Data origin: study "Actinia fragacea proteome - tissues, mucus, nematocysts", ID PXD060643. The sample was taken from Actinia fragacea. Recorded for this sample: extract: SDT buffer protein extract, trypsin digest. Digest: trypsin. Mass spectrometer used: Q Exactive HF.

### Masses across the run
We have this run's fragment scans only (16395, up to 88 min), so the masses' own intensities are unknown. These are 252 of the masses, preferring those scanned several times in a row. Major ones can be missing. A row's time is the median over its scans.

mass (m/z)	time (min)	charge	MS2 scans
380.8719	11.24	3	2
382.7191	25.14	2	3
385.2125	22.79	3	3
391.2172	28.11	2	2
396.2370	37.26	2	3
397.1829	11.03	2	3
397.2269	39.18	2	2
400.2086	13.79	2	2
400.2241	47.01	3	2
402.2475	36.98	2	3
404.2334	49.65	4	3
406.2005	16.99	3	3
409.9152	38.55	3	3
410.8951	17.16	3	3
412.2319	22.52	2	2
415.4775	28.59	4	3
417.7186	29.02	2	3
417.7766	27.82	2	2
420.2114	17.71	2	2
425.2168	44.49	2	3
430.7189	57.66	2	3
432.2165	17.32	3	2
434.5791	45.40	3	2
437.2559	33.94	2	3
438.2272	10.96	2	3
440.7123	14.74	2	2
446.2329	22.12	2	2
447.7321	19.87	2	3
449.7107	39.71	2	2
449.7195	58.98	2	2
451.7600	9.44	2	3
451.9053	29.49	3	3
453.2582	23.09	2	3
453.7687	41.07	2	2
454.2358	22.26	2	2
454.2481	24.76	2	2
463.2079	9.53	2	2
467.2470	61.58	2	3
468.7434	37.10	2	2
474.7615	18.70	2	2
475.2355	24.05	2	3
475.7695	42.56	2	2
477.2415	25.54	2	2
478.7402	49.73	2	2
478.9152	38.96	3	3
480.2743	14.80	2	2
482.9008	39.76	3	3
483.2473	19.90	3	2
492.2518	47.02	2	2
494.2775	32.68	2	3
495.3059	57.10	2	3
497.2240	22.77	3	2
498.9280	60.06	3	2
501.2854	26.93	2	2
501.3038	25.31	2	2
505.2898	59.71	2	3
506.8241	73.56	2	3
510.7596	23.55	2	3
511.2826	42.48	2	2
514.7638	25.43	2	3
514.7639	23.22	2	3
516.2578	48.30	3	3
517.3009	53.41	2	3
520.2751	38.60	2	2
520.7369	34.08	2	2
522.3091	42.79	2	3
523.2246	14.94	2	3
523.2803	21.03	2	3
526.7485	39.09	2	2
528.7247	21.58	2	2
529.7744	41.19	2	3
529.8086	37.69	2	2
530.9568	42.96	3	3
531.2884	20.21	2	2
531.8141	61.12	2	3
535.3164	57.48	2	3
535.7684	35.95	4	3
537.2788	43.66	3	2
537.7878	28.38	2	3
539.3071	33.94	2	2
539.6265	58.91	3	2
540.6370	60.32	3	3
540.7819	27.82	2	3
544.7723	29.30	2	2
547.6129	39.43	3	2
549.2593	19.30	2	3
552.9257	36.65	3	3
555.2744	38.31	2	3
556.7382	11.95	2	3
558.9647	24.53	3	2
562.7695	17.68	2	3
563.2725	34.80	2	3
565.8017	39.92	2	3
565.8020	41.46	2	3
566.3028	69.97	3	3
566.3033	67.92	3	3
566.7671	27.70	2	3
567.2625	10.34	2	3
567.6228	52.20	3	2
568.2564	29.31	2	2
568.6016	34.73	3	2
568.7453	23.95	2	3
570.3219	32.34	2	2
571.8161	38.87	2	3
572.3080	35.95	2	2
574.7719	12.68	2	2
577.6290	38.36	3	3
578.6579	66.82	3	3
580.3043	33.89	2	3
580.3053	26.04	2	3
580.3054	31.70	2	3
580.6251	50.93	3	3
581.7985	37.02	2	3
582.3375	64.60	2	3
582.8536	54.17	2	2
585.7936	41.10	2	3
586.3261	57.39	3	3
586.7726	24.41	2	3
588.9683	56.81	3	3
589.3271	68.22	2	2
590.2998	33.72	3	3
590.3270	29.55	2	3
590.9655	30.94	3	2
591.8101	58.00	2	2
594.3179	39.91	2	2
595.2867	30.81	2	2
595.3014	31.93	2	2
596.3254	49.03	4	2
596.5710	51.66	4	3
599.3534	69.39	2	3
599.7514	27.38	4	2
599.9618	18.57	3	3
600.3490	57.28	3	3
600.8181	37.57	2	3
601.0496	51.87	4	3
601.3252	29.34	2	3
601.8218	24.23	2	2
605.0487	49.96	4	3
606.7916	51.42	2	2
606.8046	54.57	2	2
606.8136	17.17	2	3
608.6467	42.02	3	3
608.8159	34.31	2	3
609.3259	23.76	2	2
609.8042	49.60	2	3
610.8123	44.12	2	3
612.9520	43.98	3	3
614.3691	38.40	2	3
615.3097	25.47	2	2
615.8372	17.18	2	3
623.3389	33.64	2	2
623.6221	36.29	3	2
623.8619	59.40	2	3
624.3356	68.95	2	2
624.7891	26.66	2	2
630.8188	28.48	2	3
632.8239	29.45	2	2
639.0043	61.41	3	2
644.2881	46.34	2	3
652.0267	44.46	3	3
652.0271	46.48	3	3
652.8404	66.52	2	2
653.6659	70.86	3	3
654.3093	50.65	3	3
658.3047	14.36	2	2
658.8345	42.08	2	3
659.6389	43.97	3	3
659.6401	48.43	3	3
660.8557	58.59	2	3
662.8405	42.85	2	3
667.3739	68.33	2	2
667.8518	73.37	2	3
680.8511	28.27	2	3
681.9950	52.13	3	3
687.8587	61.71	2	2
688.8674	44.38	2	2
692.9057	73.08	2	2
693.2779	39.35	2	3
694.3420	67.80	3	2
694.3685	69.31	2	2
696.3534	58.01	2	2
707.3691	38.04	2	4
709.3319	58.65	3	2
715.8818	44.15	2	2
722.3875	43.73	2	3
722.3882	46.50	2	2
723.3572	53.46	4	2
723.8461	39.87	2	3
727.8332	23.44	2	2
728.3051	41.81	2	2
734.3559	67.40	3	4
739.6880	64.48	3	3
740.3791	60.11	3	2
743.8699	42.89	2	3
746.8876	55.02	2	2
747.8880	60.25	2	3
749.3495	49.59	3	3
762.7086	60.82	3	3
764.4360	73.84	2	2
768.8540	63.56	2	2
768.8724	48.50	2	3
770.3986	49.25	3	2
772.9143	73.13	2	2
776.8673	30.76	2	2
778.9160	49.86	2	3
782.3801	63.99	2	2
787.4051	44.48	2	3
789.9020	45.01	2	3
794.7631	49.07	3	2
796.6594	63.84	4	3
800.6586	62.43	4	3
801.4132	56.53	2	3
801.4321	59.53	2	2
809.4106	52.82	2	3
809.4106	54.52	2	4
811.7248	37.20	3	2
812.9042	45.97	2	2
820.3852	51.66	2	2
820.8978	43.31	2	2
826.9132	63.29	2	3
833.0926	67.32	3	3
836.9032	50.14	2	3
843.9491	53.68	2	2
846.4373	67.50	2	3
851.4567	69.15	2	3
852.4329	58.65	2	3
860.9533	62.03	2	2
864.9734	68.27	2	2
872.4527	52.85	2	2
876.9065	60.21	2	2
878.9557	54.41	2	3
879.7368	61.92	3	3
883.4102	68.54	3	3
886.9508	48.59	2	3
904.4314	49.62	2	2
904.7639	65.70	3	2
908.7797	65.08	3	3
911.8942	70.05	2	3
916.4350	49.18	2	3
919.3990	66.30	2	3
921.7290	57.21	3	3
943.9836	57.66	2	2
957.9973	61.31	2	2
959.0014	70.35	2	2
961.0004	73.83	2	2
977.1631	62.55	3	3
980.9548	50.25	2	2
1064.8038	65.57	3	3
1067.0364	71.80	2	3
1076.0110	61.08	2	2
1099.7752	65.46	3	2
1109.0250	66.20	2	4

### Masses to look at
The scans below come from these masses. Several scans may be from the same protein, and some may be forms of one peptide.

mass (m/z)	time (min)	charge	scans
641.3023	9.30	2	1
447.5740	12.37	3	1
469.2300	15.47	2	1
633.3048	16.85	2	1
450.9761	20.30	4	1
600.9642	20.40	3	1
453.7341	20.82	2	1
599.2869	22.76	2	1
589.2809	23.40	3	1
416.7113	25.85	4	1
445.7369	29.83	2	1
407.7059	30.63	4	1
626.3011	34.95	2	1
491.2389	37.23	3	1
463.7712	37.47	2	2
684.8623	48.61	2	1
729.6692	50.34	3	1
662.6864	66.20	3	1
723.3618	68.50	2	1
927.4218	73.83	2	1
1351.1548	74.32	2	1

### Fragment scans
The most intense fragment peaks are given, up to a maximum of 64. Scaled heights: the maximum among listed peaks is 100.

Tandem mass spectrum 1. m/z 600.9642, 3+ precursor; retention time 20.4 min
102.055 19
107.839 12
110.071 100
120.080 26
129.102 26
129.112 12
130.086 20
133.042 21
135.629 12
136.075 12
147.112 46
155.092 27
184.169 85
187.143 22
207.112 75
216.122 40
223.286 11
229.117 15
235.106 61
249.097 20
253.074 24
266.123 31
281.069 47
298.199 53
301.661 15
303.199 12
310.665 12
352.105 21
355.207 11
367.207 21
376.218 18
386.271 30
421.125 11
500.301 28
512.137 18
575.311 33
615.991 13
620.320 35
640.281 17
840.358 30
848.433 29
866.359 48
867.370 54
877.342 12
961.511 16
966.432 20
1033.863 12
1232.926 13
Sequence: HQTLC[Carbamidomethyl]AEIDIHQAHK
Reliability: 99%
Peak labels:
102.055,imm. E
110.071,imm. H
129.102,y1-H2O
130.086,y1-NH3
133.042,imm. C(cam)
147.112,y1
249.097,b2-NH3
266.123,b2
310.665,y5++
355.207,y3
367.207,y6++
620.320,y5
640.281,b5
840.358,b7
848.433,y7
961.511,y8

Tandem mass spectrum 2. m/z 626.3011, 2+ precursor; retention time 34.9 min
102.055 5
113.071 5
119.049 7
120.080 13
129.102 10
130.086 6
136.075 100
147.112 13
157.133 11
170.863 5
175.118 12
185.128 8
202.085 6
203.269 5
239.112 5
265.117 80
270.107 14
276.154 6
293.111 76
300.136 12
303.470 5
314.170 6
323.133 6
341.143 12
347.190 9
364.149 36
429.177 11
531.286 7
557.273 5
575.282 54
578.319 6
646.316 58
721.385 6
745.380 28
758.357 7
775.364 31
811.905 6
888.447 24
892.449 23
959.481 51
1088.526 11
Sequence: YEALEAPMAEK
Reliability: 99%
Peak labels:
102.055,imm. E
129.102,y1-H2O
130.086,y1-NH3
136.075,imm. Y
147.112,y1
157.133,int AL-CO
185.128,int AL
265.117,a2
276.154,y2
293.111,b2
300.136,int APM
314.170,int EAL
347.190,y3
364.149,b3
429.177,int EAPM
557.273,y5-H2O
575.282,y5
646.316,y6
775.364,y7
888.447,y8
959.481,y9
1088.526,y10

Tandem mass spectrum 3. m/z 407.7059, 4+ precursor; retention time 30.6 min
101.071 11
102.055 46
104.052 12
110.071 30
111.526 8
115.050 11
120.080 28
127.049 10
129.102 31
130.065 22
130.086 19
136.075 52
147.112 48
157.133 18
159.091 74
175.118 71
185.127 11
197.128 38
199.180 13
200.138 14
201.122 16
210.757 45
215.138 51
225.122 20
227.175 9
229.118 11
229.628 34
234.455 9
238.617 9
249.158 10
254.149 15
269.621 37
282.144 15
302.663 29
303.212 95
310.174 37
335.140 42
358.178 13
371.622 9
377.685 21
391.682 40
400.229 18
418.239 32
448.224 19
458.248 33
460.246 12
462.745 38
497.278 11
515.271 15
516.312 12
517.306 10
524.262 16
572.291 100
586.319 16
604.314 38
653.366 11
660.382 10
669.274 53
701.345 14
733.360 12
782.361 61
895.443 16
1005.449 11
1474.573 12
Sequence: HRDEMLLEWDKR
Reliability: 99%
Peak labels:
102.055,imm. E
104.052,imm. M
110.071,imm. H
159.091,imm. W
175.118,y1
199.180,int LL-CO
227.175,int LL
269.621,b4++
302.663,y4++
303.212,y2
335.140,b5++
358.178,y5-H2O++
391.682,b6++
400.229,y3-H2O
418.239,y3
448.224,b7++
604.314,y4
669.274,b5
733.360,y5
782.361,b6
895.443,b7

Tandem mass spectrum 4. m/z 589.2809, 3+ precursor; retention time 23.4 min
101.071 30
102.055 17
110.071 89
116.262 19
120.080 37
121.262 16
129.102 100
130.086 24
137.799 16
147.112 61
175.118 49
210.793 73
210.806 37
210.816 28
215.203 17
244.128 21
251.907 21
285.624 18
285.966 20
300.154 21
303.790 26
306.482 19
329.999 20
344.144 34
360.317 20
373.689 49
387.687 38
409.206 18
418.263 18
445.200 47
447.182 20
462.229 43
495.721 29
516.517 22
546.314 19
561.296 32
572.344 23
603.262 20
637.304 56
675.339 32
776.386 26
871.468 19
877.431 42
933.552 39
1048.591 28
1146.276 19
Sequence: FRDFAHDTTNVGTER
Reliability: 99%
Peak labels:
102.055,imm. E
110.071,imm. H
120.080,imm. F
175.118,y1
387.687,b6++
445.200,b7++
462.229,y4
495.721,b8++
561.296,y5
603.262,b10++
637.304,b5
675.339,y6
776.386,y7
877.431,y8

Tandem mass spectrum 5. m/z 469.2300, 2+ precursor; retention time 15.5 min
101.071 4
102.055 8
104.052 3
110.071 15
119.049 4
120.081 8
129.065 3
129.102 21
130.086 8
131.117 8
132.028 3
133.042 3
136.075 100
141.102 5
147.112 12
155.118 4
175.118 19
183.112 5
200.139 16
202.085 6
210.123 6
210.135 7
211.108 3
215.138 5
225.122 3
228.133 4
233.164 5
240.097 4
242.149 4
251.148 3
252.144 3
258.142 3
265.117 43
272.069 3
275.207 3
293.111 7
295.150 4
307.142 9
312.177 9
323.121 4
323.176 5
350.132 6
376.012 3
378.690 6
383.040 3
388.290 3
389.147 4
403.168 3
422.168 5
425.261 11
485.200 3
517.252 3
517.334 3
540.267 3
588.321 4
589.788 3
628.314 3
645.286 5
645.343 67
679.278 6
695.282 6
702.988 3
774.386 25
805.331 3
Sequence: YEGYLHR
Reliability: 99%
Peak labels:
102.055,imm. E
110.071,imm. H
136.075,imm. Y
175.118,y1
251.148,int LH
265.117,a2
293.111,b2
295.150,y2-NH3
312.177,y2
323.176,y5++
350.132,b3
378.690,y6-H2O++
425.261,y3
588.321,y4
628.314,y5-NH3
645.343,y5
774.386,y6

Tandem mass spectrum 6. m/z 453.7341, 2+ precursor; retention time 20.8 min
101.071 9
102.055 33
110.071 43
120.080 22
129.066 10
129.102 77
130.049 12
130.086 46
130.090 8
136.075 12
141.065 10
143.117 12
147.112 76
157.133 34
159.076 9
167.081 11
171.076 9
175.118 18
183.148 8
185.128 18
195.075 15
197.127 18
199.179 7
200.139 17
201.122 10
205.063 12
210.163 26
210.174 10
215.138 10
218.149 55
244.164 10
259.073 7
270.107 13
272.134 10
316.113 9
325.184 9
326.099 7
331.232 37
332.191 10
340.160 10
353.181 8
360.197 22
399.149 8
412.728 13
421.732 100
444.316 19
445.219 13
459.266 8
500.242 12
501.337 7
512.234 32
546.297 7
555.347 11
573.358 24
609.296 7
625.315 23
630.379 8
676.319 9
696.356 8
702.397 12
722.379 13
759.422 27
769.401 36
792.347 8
Sequence: M[Oxidation]GEELLAK
Reliability: 99%
Peak labels:
102.055,imm. E
129.102,y1-H2O
130.086,y1-NH3
141.065,b2-CH4SO
147.112,y1
200.139,y2-H2O
201.122,y2-NH3
205.063,b2
218.149,y2
270.107,b3-CH4SO
316.113,int GEE
331.232,y3
399.149,b4-CH4SO
421.732,precursor-CH4SO++
444.316,y4
445.219,precursor-NH3++
512.234,b5-CH4SO
555.347,y5-H2O
573.358,y5
625.315,b6-CH4SO
696.356,b7-CH4SO
702.397,y6
759.422,y7

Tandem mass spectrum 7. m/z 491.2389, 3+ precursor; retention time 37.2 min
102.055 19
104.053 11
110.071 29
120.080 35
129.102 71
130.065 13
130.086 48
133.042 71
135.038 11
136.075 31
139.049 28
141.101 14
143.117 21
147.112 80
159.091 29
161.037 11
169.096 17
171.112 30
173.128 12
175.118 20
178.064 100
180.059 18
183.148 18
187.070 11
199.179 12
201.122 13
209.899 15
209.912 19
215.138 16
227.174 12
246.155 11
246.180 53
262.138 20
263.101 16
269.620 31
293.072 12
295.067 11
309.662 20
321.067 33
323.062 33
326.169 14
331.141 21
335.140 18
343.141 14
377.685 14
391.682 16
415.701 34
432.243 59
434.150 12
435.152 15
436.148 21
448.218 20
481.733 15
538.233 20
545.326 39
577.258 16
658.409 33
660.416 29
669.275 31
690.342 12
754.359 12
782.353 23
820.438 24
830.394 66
Against scan 3, this peptide measures about 156.10 Da lighter. The peaks in common include scan 3's b4++, b5, b5++, b6 and b6++. Moved by the same mass: that scan's y2 to 147.112 (y1 here), y3 to 262.138 (y2 here), y4 to 448.218 (y3 here), y5 to 577.258 (y4 here).
Sequence: HRDEMLLEWDK
Reliability: 99%
Peak labels:
102.055,imm. E
104.053,imm. M
110.071,imm. H
129.102,y1-H2O
130.086,y1-NH3
147.112,y1
159.091,imm. W
262.138,y2
269.620,b4++
335.140,b5++
391.682,b6++
448.218,y3
538.233,b4
577.258,y4
669.275,b5
690.342,y5
754.359,a6
782.353,b6

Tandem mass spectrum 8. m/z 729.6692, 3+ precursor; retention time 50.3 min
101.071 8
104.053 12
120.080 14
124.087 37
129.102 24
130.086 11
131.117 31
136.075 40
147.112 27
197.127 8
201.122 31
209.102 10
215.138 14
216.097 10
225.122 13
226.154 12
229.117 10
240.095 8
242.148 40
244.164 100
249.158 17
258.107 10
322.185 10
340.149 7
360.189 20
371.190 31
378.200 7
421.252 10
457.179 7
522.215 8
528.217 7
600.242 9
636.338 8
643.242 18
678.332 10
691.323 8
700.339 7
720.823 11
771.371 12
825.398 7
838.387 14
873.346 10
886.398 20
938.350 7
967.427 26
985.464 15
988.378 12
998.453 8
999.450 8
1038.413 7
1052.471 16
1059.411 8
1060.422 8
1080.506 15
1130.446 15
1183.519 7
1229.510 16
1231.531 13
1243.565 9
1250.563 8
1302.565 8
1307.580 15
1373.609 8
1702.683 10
Sequence: LQELDSQAADMVDAGHFDPK
Reliability: 99%
Peak labels:
101.071,imm. Q
104.053,imm. M
120.080,imm. F
129.102,y1-H2O
130.086,y1-NH3
147.112,y1
225.122,b2-NH3
226.154,y2-H2O
242.148,b2
244.164,y2
258.107,int AAD
371.190,b3
457.179,int GHFD
700.339,y6
771.371,y7
886.398,y8
985.464,y9
1231.531,y11
1302.565,y12
1373.609,y13

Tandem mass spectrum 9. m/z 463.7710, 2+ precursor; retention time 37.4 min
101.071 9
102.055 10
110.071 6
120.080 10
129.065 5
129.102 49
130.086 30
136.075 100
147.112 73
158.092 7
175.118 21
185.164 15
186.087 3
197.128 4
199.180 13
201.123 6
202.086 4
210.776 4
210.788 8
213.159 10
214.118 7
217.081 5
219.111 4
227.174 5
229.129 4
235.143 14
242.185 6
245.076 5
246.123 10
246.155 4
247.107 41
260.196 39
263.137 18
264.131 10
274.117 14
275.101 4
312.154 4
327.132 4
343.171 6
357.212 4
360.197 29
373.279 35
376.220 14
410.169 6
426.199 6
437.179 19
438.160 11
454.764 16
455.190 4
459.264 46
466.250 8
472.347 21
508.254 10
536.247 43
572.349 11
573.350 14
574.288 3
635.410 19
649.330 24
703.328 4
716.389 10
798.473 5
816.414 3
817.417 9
Sequence: QYYVILK
Reliability: 99%
Peak labels:
101.071,a1
129.102,y1-H2O
130.086,y1-NH3
136.075,imm. Y
147.112,y1
185.164,int VI-CO
199.180,int IL-CO
213.159,int VI
227.174,int IL
235.143,int YV-CO
260.196,y2
263.137,int YV
264.131,a2
274.117,b2-H2O
275.101,b2-NH3
327.132,int YY
373.279,y3
376.220,int YVI
426.199,int YYV
437.179,b3-H2O
438.160,b3-NH3
454.764,precursor-H2O++
455.190,b3
472.347,y4
536.247,b4-H2O
635.410,y5
649.330,b5-H2O
798.473,y6
Likely interfering peptide: IKDLTDEIVNAR (3+, m/z 462.92): y1 175.118, b2 242.185, y2 246.155, b3 357.212, y3 360.197, y4 459.264, y5 572.349, y7 816.414

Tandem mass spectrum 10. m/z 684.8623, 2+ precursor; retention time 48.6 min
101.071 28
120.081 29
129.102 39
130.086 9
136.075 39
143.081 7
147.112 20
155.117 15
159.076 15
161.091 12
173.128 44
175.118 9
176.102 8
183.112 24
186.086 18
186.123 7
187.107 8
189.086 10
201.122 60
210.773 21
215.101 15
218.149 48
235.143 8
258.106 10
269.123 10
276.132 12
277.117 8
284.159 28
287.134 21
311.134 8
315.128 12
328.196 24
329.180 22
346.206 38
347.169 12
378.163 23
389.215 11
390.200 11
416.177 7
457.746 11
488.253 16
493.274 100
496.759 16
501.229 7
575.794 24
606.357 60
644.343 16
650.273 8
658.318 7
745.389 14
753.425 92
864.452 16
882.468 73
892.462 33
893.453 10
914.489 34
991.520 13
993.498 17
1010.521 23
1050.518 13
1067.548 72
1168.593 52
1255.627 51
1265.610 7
Sequence: ISTGQEFLFQAK
Reliability: 99%
Peak labels:
101.071,imm. Q
120.081,imm. F
129.102,y1-H2O
130.086,y1-NH3
147.112,y1
159.076,int TG
161.091,int ST-CO
173.128,a2
183.112,b2-H2O
186.086,int GQ
189.086,int ST
201.122,b2
218.149,y2
258.106,int QE
269.123,int TGQ-H2O
276.132,int FQ
277.117,int EF
284.159,b3-H2O
287.134,int TGQ
315.128,int GQE
328.196,y3-H2O
329.180,y3-NH3
346.206,y3
347.169,int FQA
389.215,int LFQ
390.200,int EFL
416.177,int TGQE
493.274,y4
496.759,y8-H2O++
575.794,y10-H2O++
606.357,y5
753.425,y6
864.452,y7-H2O
882.468,y7
993.498,y8-NH3
1010.521,y8
1050.518,y9-NH3
1067.548,y9
1168.593,y10
1255.627,y11

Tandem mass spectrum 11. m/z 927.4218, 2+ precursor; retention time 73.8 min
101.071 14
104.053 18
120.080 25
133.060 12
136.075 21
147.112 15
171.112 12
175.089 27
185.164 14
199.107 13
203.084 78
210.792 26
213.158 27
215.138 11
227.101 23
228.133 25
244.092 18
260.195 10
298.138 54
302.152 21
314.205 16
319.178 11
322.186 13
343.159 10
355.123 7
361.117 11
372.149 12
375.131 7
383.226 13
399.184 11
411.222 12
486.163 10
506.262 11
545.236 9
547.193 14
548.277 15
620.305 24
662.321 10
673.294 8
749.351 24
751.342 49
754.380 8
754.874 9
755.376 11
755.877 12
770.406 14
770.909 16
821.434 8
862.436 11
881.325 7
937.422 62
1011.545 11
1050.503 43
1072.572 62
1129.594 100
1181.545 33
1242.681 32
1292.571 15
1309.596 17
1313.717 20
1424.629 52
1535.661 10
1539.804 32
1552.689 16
Sequence: MAVQDQMLWMNDMLK
Reliability: 99%
Peak labels:
101.071,imm. Q
104.053,imm. M
147.112,y1
175.089,a2
203.084,b2
260.195,y2
302.152,b3
343.159,int VQD
361.117,int MND
372.149,int QDQ
375.131,int DQM
506.262,y4
545.236,b5
547.193,int WMND
620.305,y5
673.294,b6
751.342,y6
937.422,y7
1050.503,y8
1181.545,y9
1292.571,y10-NH3
1309.596,y10
1424.629,y11
1535.661,y12-NH3
1552.689,y12

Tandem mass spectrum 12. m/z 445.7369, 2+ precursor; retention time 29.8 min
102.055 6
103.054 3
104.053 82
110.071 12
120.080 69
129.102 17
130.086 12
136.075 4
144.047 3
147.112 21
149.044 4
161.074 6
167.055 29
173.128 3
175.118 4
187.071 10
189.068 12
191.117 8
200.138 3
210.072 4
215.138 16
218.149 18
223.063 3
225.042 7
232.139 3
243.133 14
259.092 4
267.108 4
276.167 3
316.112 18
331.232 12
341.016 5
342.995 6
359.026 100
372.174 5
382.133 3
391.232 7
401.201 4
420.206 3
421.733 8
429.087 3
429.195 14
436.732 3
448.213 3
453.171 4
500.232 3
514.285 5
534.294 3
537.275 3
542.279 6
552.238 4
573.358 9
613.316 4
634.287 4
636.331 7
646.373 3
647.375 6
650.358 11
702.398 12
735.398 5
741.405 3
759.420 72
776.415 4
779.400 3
Compared with scan 6, this peptide measures about 15.99 Da lighter. Recurring here: scan 6's y1, y2, y3, y5, y6 and y7. Shifted by that mass: that scan's b2 to 189.068.
Sequence: MGEELLAK
Reliability: 99%
Peak labels:
102.055,imm. E
104.053,imm. M
129.102,y1-H2O
130.086,y1-NH3
147.112,y1
161.074,a2
189.068,b2
200.138,y2-H2O
218.149,y2
316.112,int GEE
331.232,y3
372.174,int EEL
429.195,int GEEL
436.732,precursor-H2O++
573.358,y5
702.398,y6
741.405,y7-H2O
759.420,y7

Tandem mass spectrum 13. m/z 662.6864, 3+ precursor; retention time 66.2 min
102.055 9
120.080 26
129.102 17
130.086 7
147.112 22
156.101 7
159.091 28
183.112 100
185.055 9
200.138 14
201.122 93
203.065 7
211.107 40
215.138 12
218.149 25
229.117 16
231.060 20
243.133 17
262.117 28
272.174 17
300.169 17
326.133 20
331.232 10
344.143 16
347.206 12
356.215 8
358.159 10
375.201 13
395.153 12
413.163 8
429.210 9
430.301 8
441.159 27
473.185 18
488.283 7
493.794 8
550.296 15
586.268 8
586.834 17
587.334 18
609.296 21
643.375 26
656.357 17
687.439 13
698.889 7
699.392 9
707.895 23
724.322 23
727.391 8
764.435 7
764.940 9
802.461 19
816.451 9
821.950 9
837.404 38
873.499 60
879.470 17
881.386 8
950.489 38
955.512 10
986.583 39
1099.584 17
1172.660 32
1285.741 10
Sequence: EVDDLELWIADKEVIAK
Reliability: 99%
Peak labels:
102.055,a1
129.102,y1-H2O
130.086,y1-NH3
147.112,y1
159.091,imm. W
200.138,y2-H2O
201.122,a2
203.065,int DD-CO
211.107,b2-H2O
215.138,int LE-CO
218.149,y2
229.117,b2
231.060,int DD
243.133,int LE
272.174,int LW-CO
300.169,int LW
326.133,b3-H2O
331.232,y3
344.143,b3
356.215,int LEL
358.159,int DLE
429.210,int ELW
430.301,y4
441.159,b4-H2O
473.185,int DDLE
493.794,y9++
586.834,y10++
587.334,y10++ 13C
643.375,y11++
687.439,y6
698.889,y12-H2O++
699.392,y12-H2O++ 13C
707.895,y12++
764.435,y13++
764.940,y13++ 13C
802.461,y7
821.950,y14++
873.499,y8
879.470,y15++
986.583,y9
1172.660,y10
1285.741,y11
Likely interfering peptide: GGFILLDGETFR (2+, m/z 662.85): b3 262.117, b4 375.201, b5 488.283, y5 609.296, y6 724.322, y7 837.404, y8 950.489

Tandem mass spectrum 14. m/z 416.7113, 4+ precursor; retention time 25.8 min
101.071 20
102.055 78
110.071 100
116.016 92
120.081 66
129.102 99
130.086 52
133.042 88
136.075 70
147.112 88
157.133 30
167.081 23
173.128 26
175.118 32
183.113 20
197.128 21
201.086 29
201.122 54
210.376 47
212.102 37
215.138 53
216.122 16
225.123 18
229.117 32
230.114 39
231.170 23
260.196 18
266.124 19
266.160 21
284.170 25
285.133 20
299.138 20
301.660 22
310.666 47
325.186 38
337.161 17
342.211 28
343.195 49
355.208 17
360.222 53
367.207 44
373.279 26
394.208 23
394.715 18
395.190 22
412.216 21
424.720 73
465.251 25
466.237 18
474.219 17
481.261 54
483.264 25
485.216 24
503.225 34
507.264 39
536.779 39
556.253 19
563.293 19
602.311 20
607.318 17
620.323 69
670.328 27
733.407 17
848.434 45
Compared with scan 1, the neutral mass is about 137.05 Da lighter. Shared peaks include that scan's y1, y3, y5, y5++, y6++ and y7. Moved by the same mass: that scan's b5 to 503.225 (b4 here).
Sequence: QTLC[Carbamidomethyl]AEIDIHQAHK
Reliability: 99%
Peak labels:
101.071,a1
102.055,imm. E
110.071,imm. H
129.102,y1-H2O
130.086,y1-NH3
133.042,imm. C(cam)
147.112,y1
197.128,int TL-H2O
201.086,int AE
201.122,int ID-CO
212.102,b2-H2O
215.138,int TL
229.117,int ID
230.114,b2
266.124,int HQ
266.160,y2-H2O
284.170,y2
310.666,y5++
325.186,b3-H2O
337.161,int HQA
343.195,b3
355.208,y3
367.207,y6++
424.720,y7++
465.251,y4-H2O
466.237,y4-NH3
474.219,int HQAH
481.261,y8++
483.264,y4
485.216,b4-H2O
503.225,b4
536.779,y9-H2O++
556.253,b5-H2O
620.323,y5
733.407,y6
848.434,y7

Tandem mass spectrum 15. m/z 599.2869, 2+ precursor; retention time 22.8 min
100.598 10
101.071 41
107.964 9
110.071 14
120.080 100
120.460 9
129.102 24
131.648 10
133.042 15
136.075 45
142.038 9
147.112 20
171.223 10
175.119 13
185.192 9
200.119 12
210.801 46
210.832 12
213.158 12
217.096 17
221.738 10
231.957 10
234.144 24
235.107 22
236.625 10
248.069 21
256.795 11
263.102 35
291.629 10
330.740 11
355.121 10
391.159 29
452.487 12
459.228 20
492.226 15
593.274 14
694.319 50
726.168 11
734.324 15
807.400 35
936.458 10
Sequence: no reliable match

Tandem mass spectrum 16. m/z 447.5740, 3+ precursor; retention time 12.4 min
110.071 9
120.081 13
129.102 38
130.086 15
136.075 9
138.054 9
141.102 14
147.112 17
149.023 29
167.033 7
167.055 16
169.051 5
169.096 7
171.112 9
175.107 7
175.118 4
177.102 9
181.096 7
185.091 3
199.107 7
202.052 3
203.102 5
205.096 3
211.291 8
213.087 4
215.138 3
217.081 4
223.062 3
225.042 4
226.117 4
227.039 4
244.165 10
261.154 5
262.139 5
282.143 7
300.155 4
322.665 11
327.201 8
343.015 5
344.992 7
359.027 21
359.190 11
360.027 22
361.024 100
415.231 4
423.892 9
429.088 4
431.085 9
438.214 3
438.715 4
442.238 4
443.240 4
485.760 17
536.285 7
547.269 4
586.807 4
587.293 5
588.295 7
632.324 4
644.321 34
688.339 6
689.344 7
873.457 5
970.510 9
Sequence: APTTPTKPSTPDK
Reliability: 99%
Peak labels:
129.102,y1-H2O
130.086,y1-NH3
141.102,a2
147.112,y1
169.096,b2
262.139,y2
282.143,int PTT-H2O
300.155,int PTT
322.665,y6++
327.201,int PTK
359.190,y3
423.892,y12+++
485.760,y9++
536.285,y10++
547.269,y5
586.807,y11++
644.321,y6
873.457,y8
970.510,y9

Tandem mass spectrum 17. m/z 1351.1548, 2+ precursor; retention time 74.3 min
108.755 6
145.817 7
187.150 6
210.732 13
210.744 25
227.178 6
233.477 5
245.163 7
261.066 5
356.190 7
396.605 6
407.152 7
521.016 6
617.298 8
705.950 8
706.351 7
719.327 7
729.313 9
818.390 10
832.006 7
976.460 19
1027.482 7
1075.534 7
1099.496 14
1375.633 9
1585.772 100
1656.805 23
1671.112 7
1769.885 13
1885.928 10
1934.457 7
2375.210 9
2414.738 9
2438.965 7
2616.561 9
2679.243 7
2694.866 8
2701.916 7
Sequence: NLQNFEADLAPIGNEVSAVQEEASR
Reliability: 90%
Peak labels:
356.190,b3
617.298,b5
719.327,y6
729.313,b6-NH3
818.390,y7
976.460,y9
1027.482,b9-H2O
1075.534,y10
1099.496,b10-NH3
1375.633,y13
1585.772,y15
1656.805,y16
1769.885,y17

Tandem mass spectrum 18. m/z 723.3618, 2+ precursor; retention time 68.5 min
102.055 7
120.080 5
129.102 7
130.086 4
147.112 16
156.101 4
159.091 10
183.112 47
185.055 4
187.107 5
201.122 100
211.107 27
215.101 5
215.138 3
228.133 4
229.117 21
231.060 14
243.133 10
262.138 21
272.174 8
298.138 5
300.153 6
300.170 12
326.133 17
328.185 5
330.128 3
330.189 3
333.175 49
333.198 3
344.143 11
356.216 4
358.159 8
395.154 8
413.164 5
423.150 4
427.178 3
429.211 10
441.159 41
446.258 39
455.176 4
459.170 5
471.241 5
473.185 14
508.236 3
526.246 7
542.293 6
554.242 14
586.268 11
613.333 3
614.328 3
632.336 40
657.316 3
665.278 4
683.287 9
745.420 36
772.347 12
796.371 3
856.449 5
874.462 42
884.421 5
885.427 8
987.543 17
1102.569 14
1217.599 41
Against scan 13, this peptide measures about 540.33 Da lighter. The peaks in common include scan 13's b2, b3 and y1. Moved by the same mass: that scan's y7 to 262.138 (y2 here), y8 to 333.175 (y3 here), y9 to 446.258 (y4 here), y10 to 632.336 (y5 here), y11 to 745.420 (y6 here).
Sequence: EVDDLELWIADK
Reliability: 99%
Peak labels:
102.055,a1
129.102,y1-H2O
130.086,y1-NH3
147.112,y1
159.091,imm. W
187.107,int VD-CO
201.122,a2
211.107,b2-H2O
215.101,int VD
215.138,int LE-CO
229.117,b2
231.060,int DD
243.133,int LE
262.138,y2
272.174,int LW-CO
300.153,int IAD
300.170,int LW
326.133,b3-H2O
330.128,int VDD
333.175,y3
344.143,b3
356.216,int LEL
358.159,int DLE
429.211,int ELW
441.159,b4-H2O
446.258,y4
459.170,b4
471.241,int DLEL
473.185,int DDLE
542.293,int LELW
554.242,b5-H2O
614.328,y5-H2O
632.336,y5
683.287,b6-H2O
745.420,y6
796.371,b7-H2O
856.449,y7-H2O
874.462,y7
987.543,y8
1102.569,y9
1217.599,y10

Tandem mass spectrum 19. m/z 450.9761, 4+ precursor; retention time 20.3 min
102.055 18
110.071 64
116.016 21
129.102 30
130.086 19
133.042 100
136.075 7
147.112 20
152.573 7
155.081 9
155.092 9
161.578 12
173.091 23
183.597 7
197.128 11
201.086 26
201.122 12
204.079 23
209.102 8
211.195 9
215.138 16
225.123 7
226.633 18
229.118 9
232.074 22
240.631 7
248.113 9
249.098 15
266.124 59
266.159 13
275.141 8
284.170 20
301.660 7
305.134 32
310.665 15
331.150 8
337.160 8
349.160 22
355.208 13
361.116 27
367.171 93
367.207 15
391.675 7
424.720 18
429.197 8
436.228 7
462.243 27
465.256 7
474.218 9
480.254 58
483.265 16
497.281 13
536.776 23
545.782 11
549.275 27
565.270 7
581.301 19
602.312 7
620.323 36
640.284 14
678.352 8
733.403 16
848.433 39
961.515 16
The same neutral mass as scan 1, in a different charge state and at about the same time. The peaks in common include scan 1's b5, y1, y3, y5, y5++, y6++, y7 and y8.
Sequence: HQTLC[Carbamidomethyl]AEIDIHQAHK
Reliability: 99%
Peak labels:
102.055,imm. E
110.071,imm. H
129.102,y1-H2O
130.086,y1-NH3
133.042,imm. C(cam)
147.112,y1
173.091,int AE-CO
197.128,int TL-H2O
201.086,int AE
201.122,int ID-CO
204.079,int C[Carbamidomethyl]A-CO
209.102,int AH
215.138,int TL
229.118,int ID
232.074,int C[Carbamidomethyl]A
240.631,b4++
248.113,b2-H2O
249.098,b2-NH3
266.124,b2
266.159,y2-H2O
284.170,y2
310.665,y5++
337.160,int HQA
349.160,b3-H2O
355.208,y3
361.116,int C[Carbamidomethyl]AE
367.171,b3
367.207,y6++
424.720,y7++
429.197,int AEID
462.243,b4-H2O
465.256,y4-H2O
474.218,int HQAH
480.254,b4
483.265,y4
536.776,y9-H2O++
545.782,y9++
581.301,y10++
620.323,y5
640.284,b5
733.403,y6
848.433,y7
961.515,y8

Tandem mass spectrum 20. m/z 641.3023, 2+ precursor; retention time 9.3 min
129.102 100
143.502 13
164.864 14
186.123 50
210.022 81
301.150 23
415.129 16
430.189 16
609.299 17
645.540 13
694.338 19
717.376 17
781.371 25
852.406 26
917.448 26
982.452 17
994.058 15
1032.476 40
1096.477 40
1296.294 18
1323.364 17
Sequence: GKDEASASEM[Oxidation]LK
Reliability: 90%
Peak labels:
129.102,y1-H2O
186.123,b2
301.150,b3
430.189,b4
609.299,precursor-CH4SO++
694.338,y6
717.376,y7-CH4SO
781.371,y7
852.406,y8
917.448,y9-CH4SO
1032.476,y10-CH4SO
1096.477,y10

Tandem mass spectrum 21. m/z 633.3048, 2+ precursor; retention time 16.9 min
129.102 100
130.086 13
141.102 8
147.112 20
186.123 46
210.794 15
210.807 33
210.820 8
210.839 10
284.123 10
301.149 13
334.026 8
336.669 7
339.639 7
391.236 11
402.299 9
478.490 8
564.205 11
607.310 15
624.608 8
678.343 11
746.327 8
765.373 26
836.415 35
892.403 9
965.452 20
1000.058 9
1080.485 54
Compared with scan 20, the neutral mass is about 15.99 Da lighter. Recurring here: scan 20's b2 and b3. Moved by the same mass: scan 20's y6 to 678.343, y7 to 765.373, y8 to 836.415, y10 to 1080.485.
Sequence: GKDEASASEMLK
Reliability: 99%
Peak labels:
129.102,y1-H2O
130.086,y1-NH3
147.112,y1
186.123,b2
284.123,b3-NH3
301.149,b3
391.236,y3
607.310,y5
678.343,y6
746.327,b8
765.373,y7
836.415,y8
965.452,y9
1080.485,y10

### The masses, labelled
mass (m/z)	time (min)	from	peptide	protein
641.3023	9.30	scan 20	GKDEASASEM[Oxidation]LK	Spectrin beta chain (A0A6P8HCV3)
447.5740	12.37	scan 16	APTTPTKPSTPDK	Spectrin beta chain (A0A6P8HCV3)
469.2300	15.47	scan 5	YEGYLHR	Spectrin beta chain (A0A6P8HCV3)
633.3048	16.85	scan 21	GKDEASASEMLK	Spectrin beta chain (A0A6P8HCV3)
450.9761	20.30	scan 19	HQTLC[Carbamidomethyl]AEIDIHQAHK	Spectrin beta chain (A0A6P8HCV3)
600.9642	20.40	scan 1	HQTLC[Carbamidomethyl]AEIDIHQAHK	Spectrin beta chain (A0A6P8HCV3)
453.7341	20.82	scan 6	M[Oxidation]GEELLAK	Spectrin beta chain (A0A6P8HCV3)
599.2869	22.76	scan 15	unknown	-
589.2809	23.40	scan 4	FRDFAHDTTNVGTER	Spectrin beta chain (A0A6P8HCV3)
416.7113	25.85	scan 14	QTLC[Carbamidomethyl]AEIDIHQAHK	Spectrin beta chain (A0A6P8HCV3)
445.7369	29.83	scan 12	MGEELLAK	Spectrin beta chain (A0A6P8HCV3)
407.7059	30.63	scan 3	HRDEMLLEWDKR	Spectrin beta chain (A0A6P8HCV3)
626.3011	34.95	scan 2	YEALEAPMAEK	Spectrin beta chain (A0A6P8HCV3)
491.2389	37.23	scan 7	HRDEMLLEWDK	Spectrin beta chain (A0A6P8HCV3)
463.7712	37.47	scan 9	QYYVILK	Spectrin beta chain (A0A6P8HCV3)
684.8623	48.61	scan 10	ISTGQEFLFQAK	Spectrin beta chain (A0A6P8HCV3)
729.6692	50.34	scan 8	LQELDSQAADMVDAGHFDPK	Spectrin beta chain (A0A6P8HCV3)
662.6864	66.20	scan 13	EVDDLELWIADKEVIAK	Spectrin beta chain (A0A6P8HCV3)
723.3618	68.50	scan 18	EVDDLELWIADK	Spectrin beta chain (A0A6P8HCV3)
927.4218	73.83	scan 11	MAVQDQMLWMNDMLK	Spectrin beta chain (A0A6P8HCV3)
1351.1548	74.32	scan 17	NLQNFEADLAPIGNEVSAVQEEASR	Spectrin beta chain (A0A6P8HCV3)

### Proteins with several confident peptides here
- Scans 1, 2, 3, 4, 5, 6, 7, 8, 9, 10, 11, 12, 13, 14, 16, 17, 18, 19, 20 and 21: 17 peptides of Spectrin beta chain (LOC116290061, A0A6P8HCV3, Actinia tenebrosa). These scans cover residues 1481-1500, 1513-1523, 1573-1587, 1666-1677, 1751-1767, 1785-1799, 1890-1914, 1963-1977, 2018-2025, 2043-2054, 2225-2231, 2249-2255, 2302-2313 and 2331-2343 of its 2363 residues.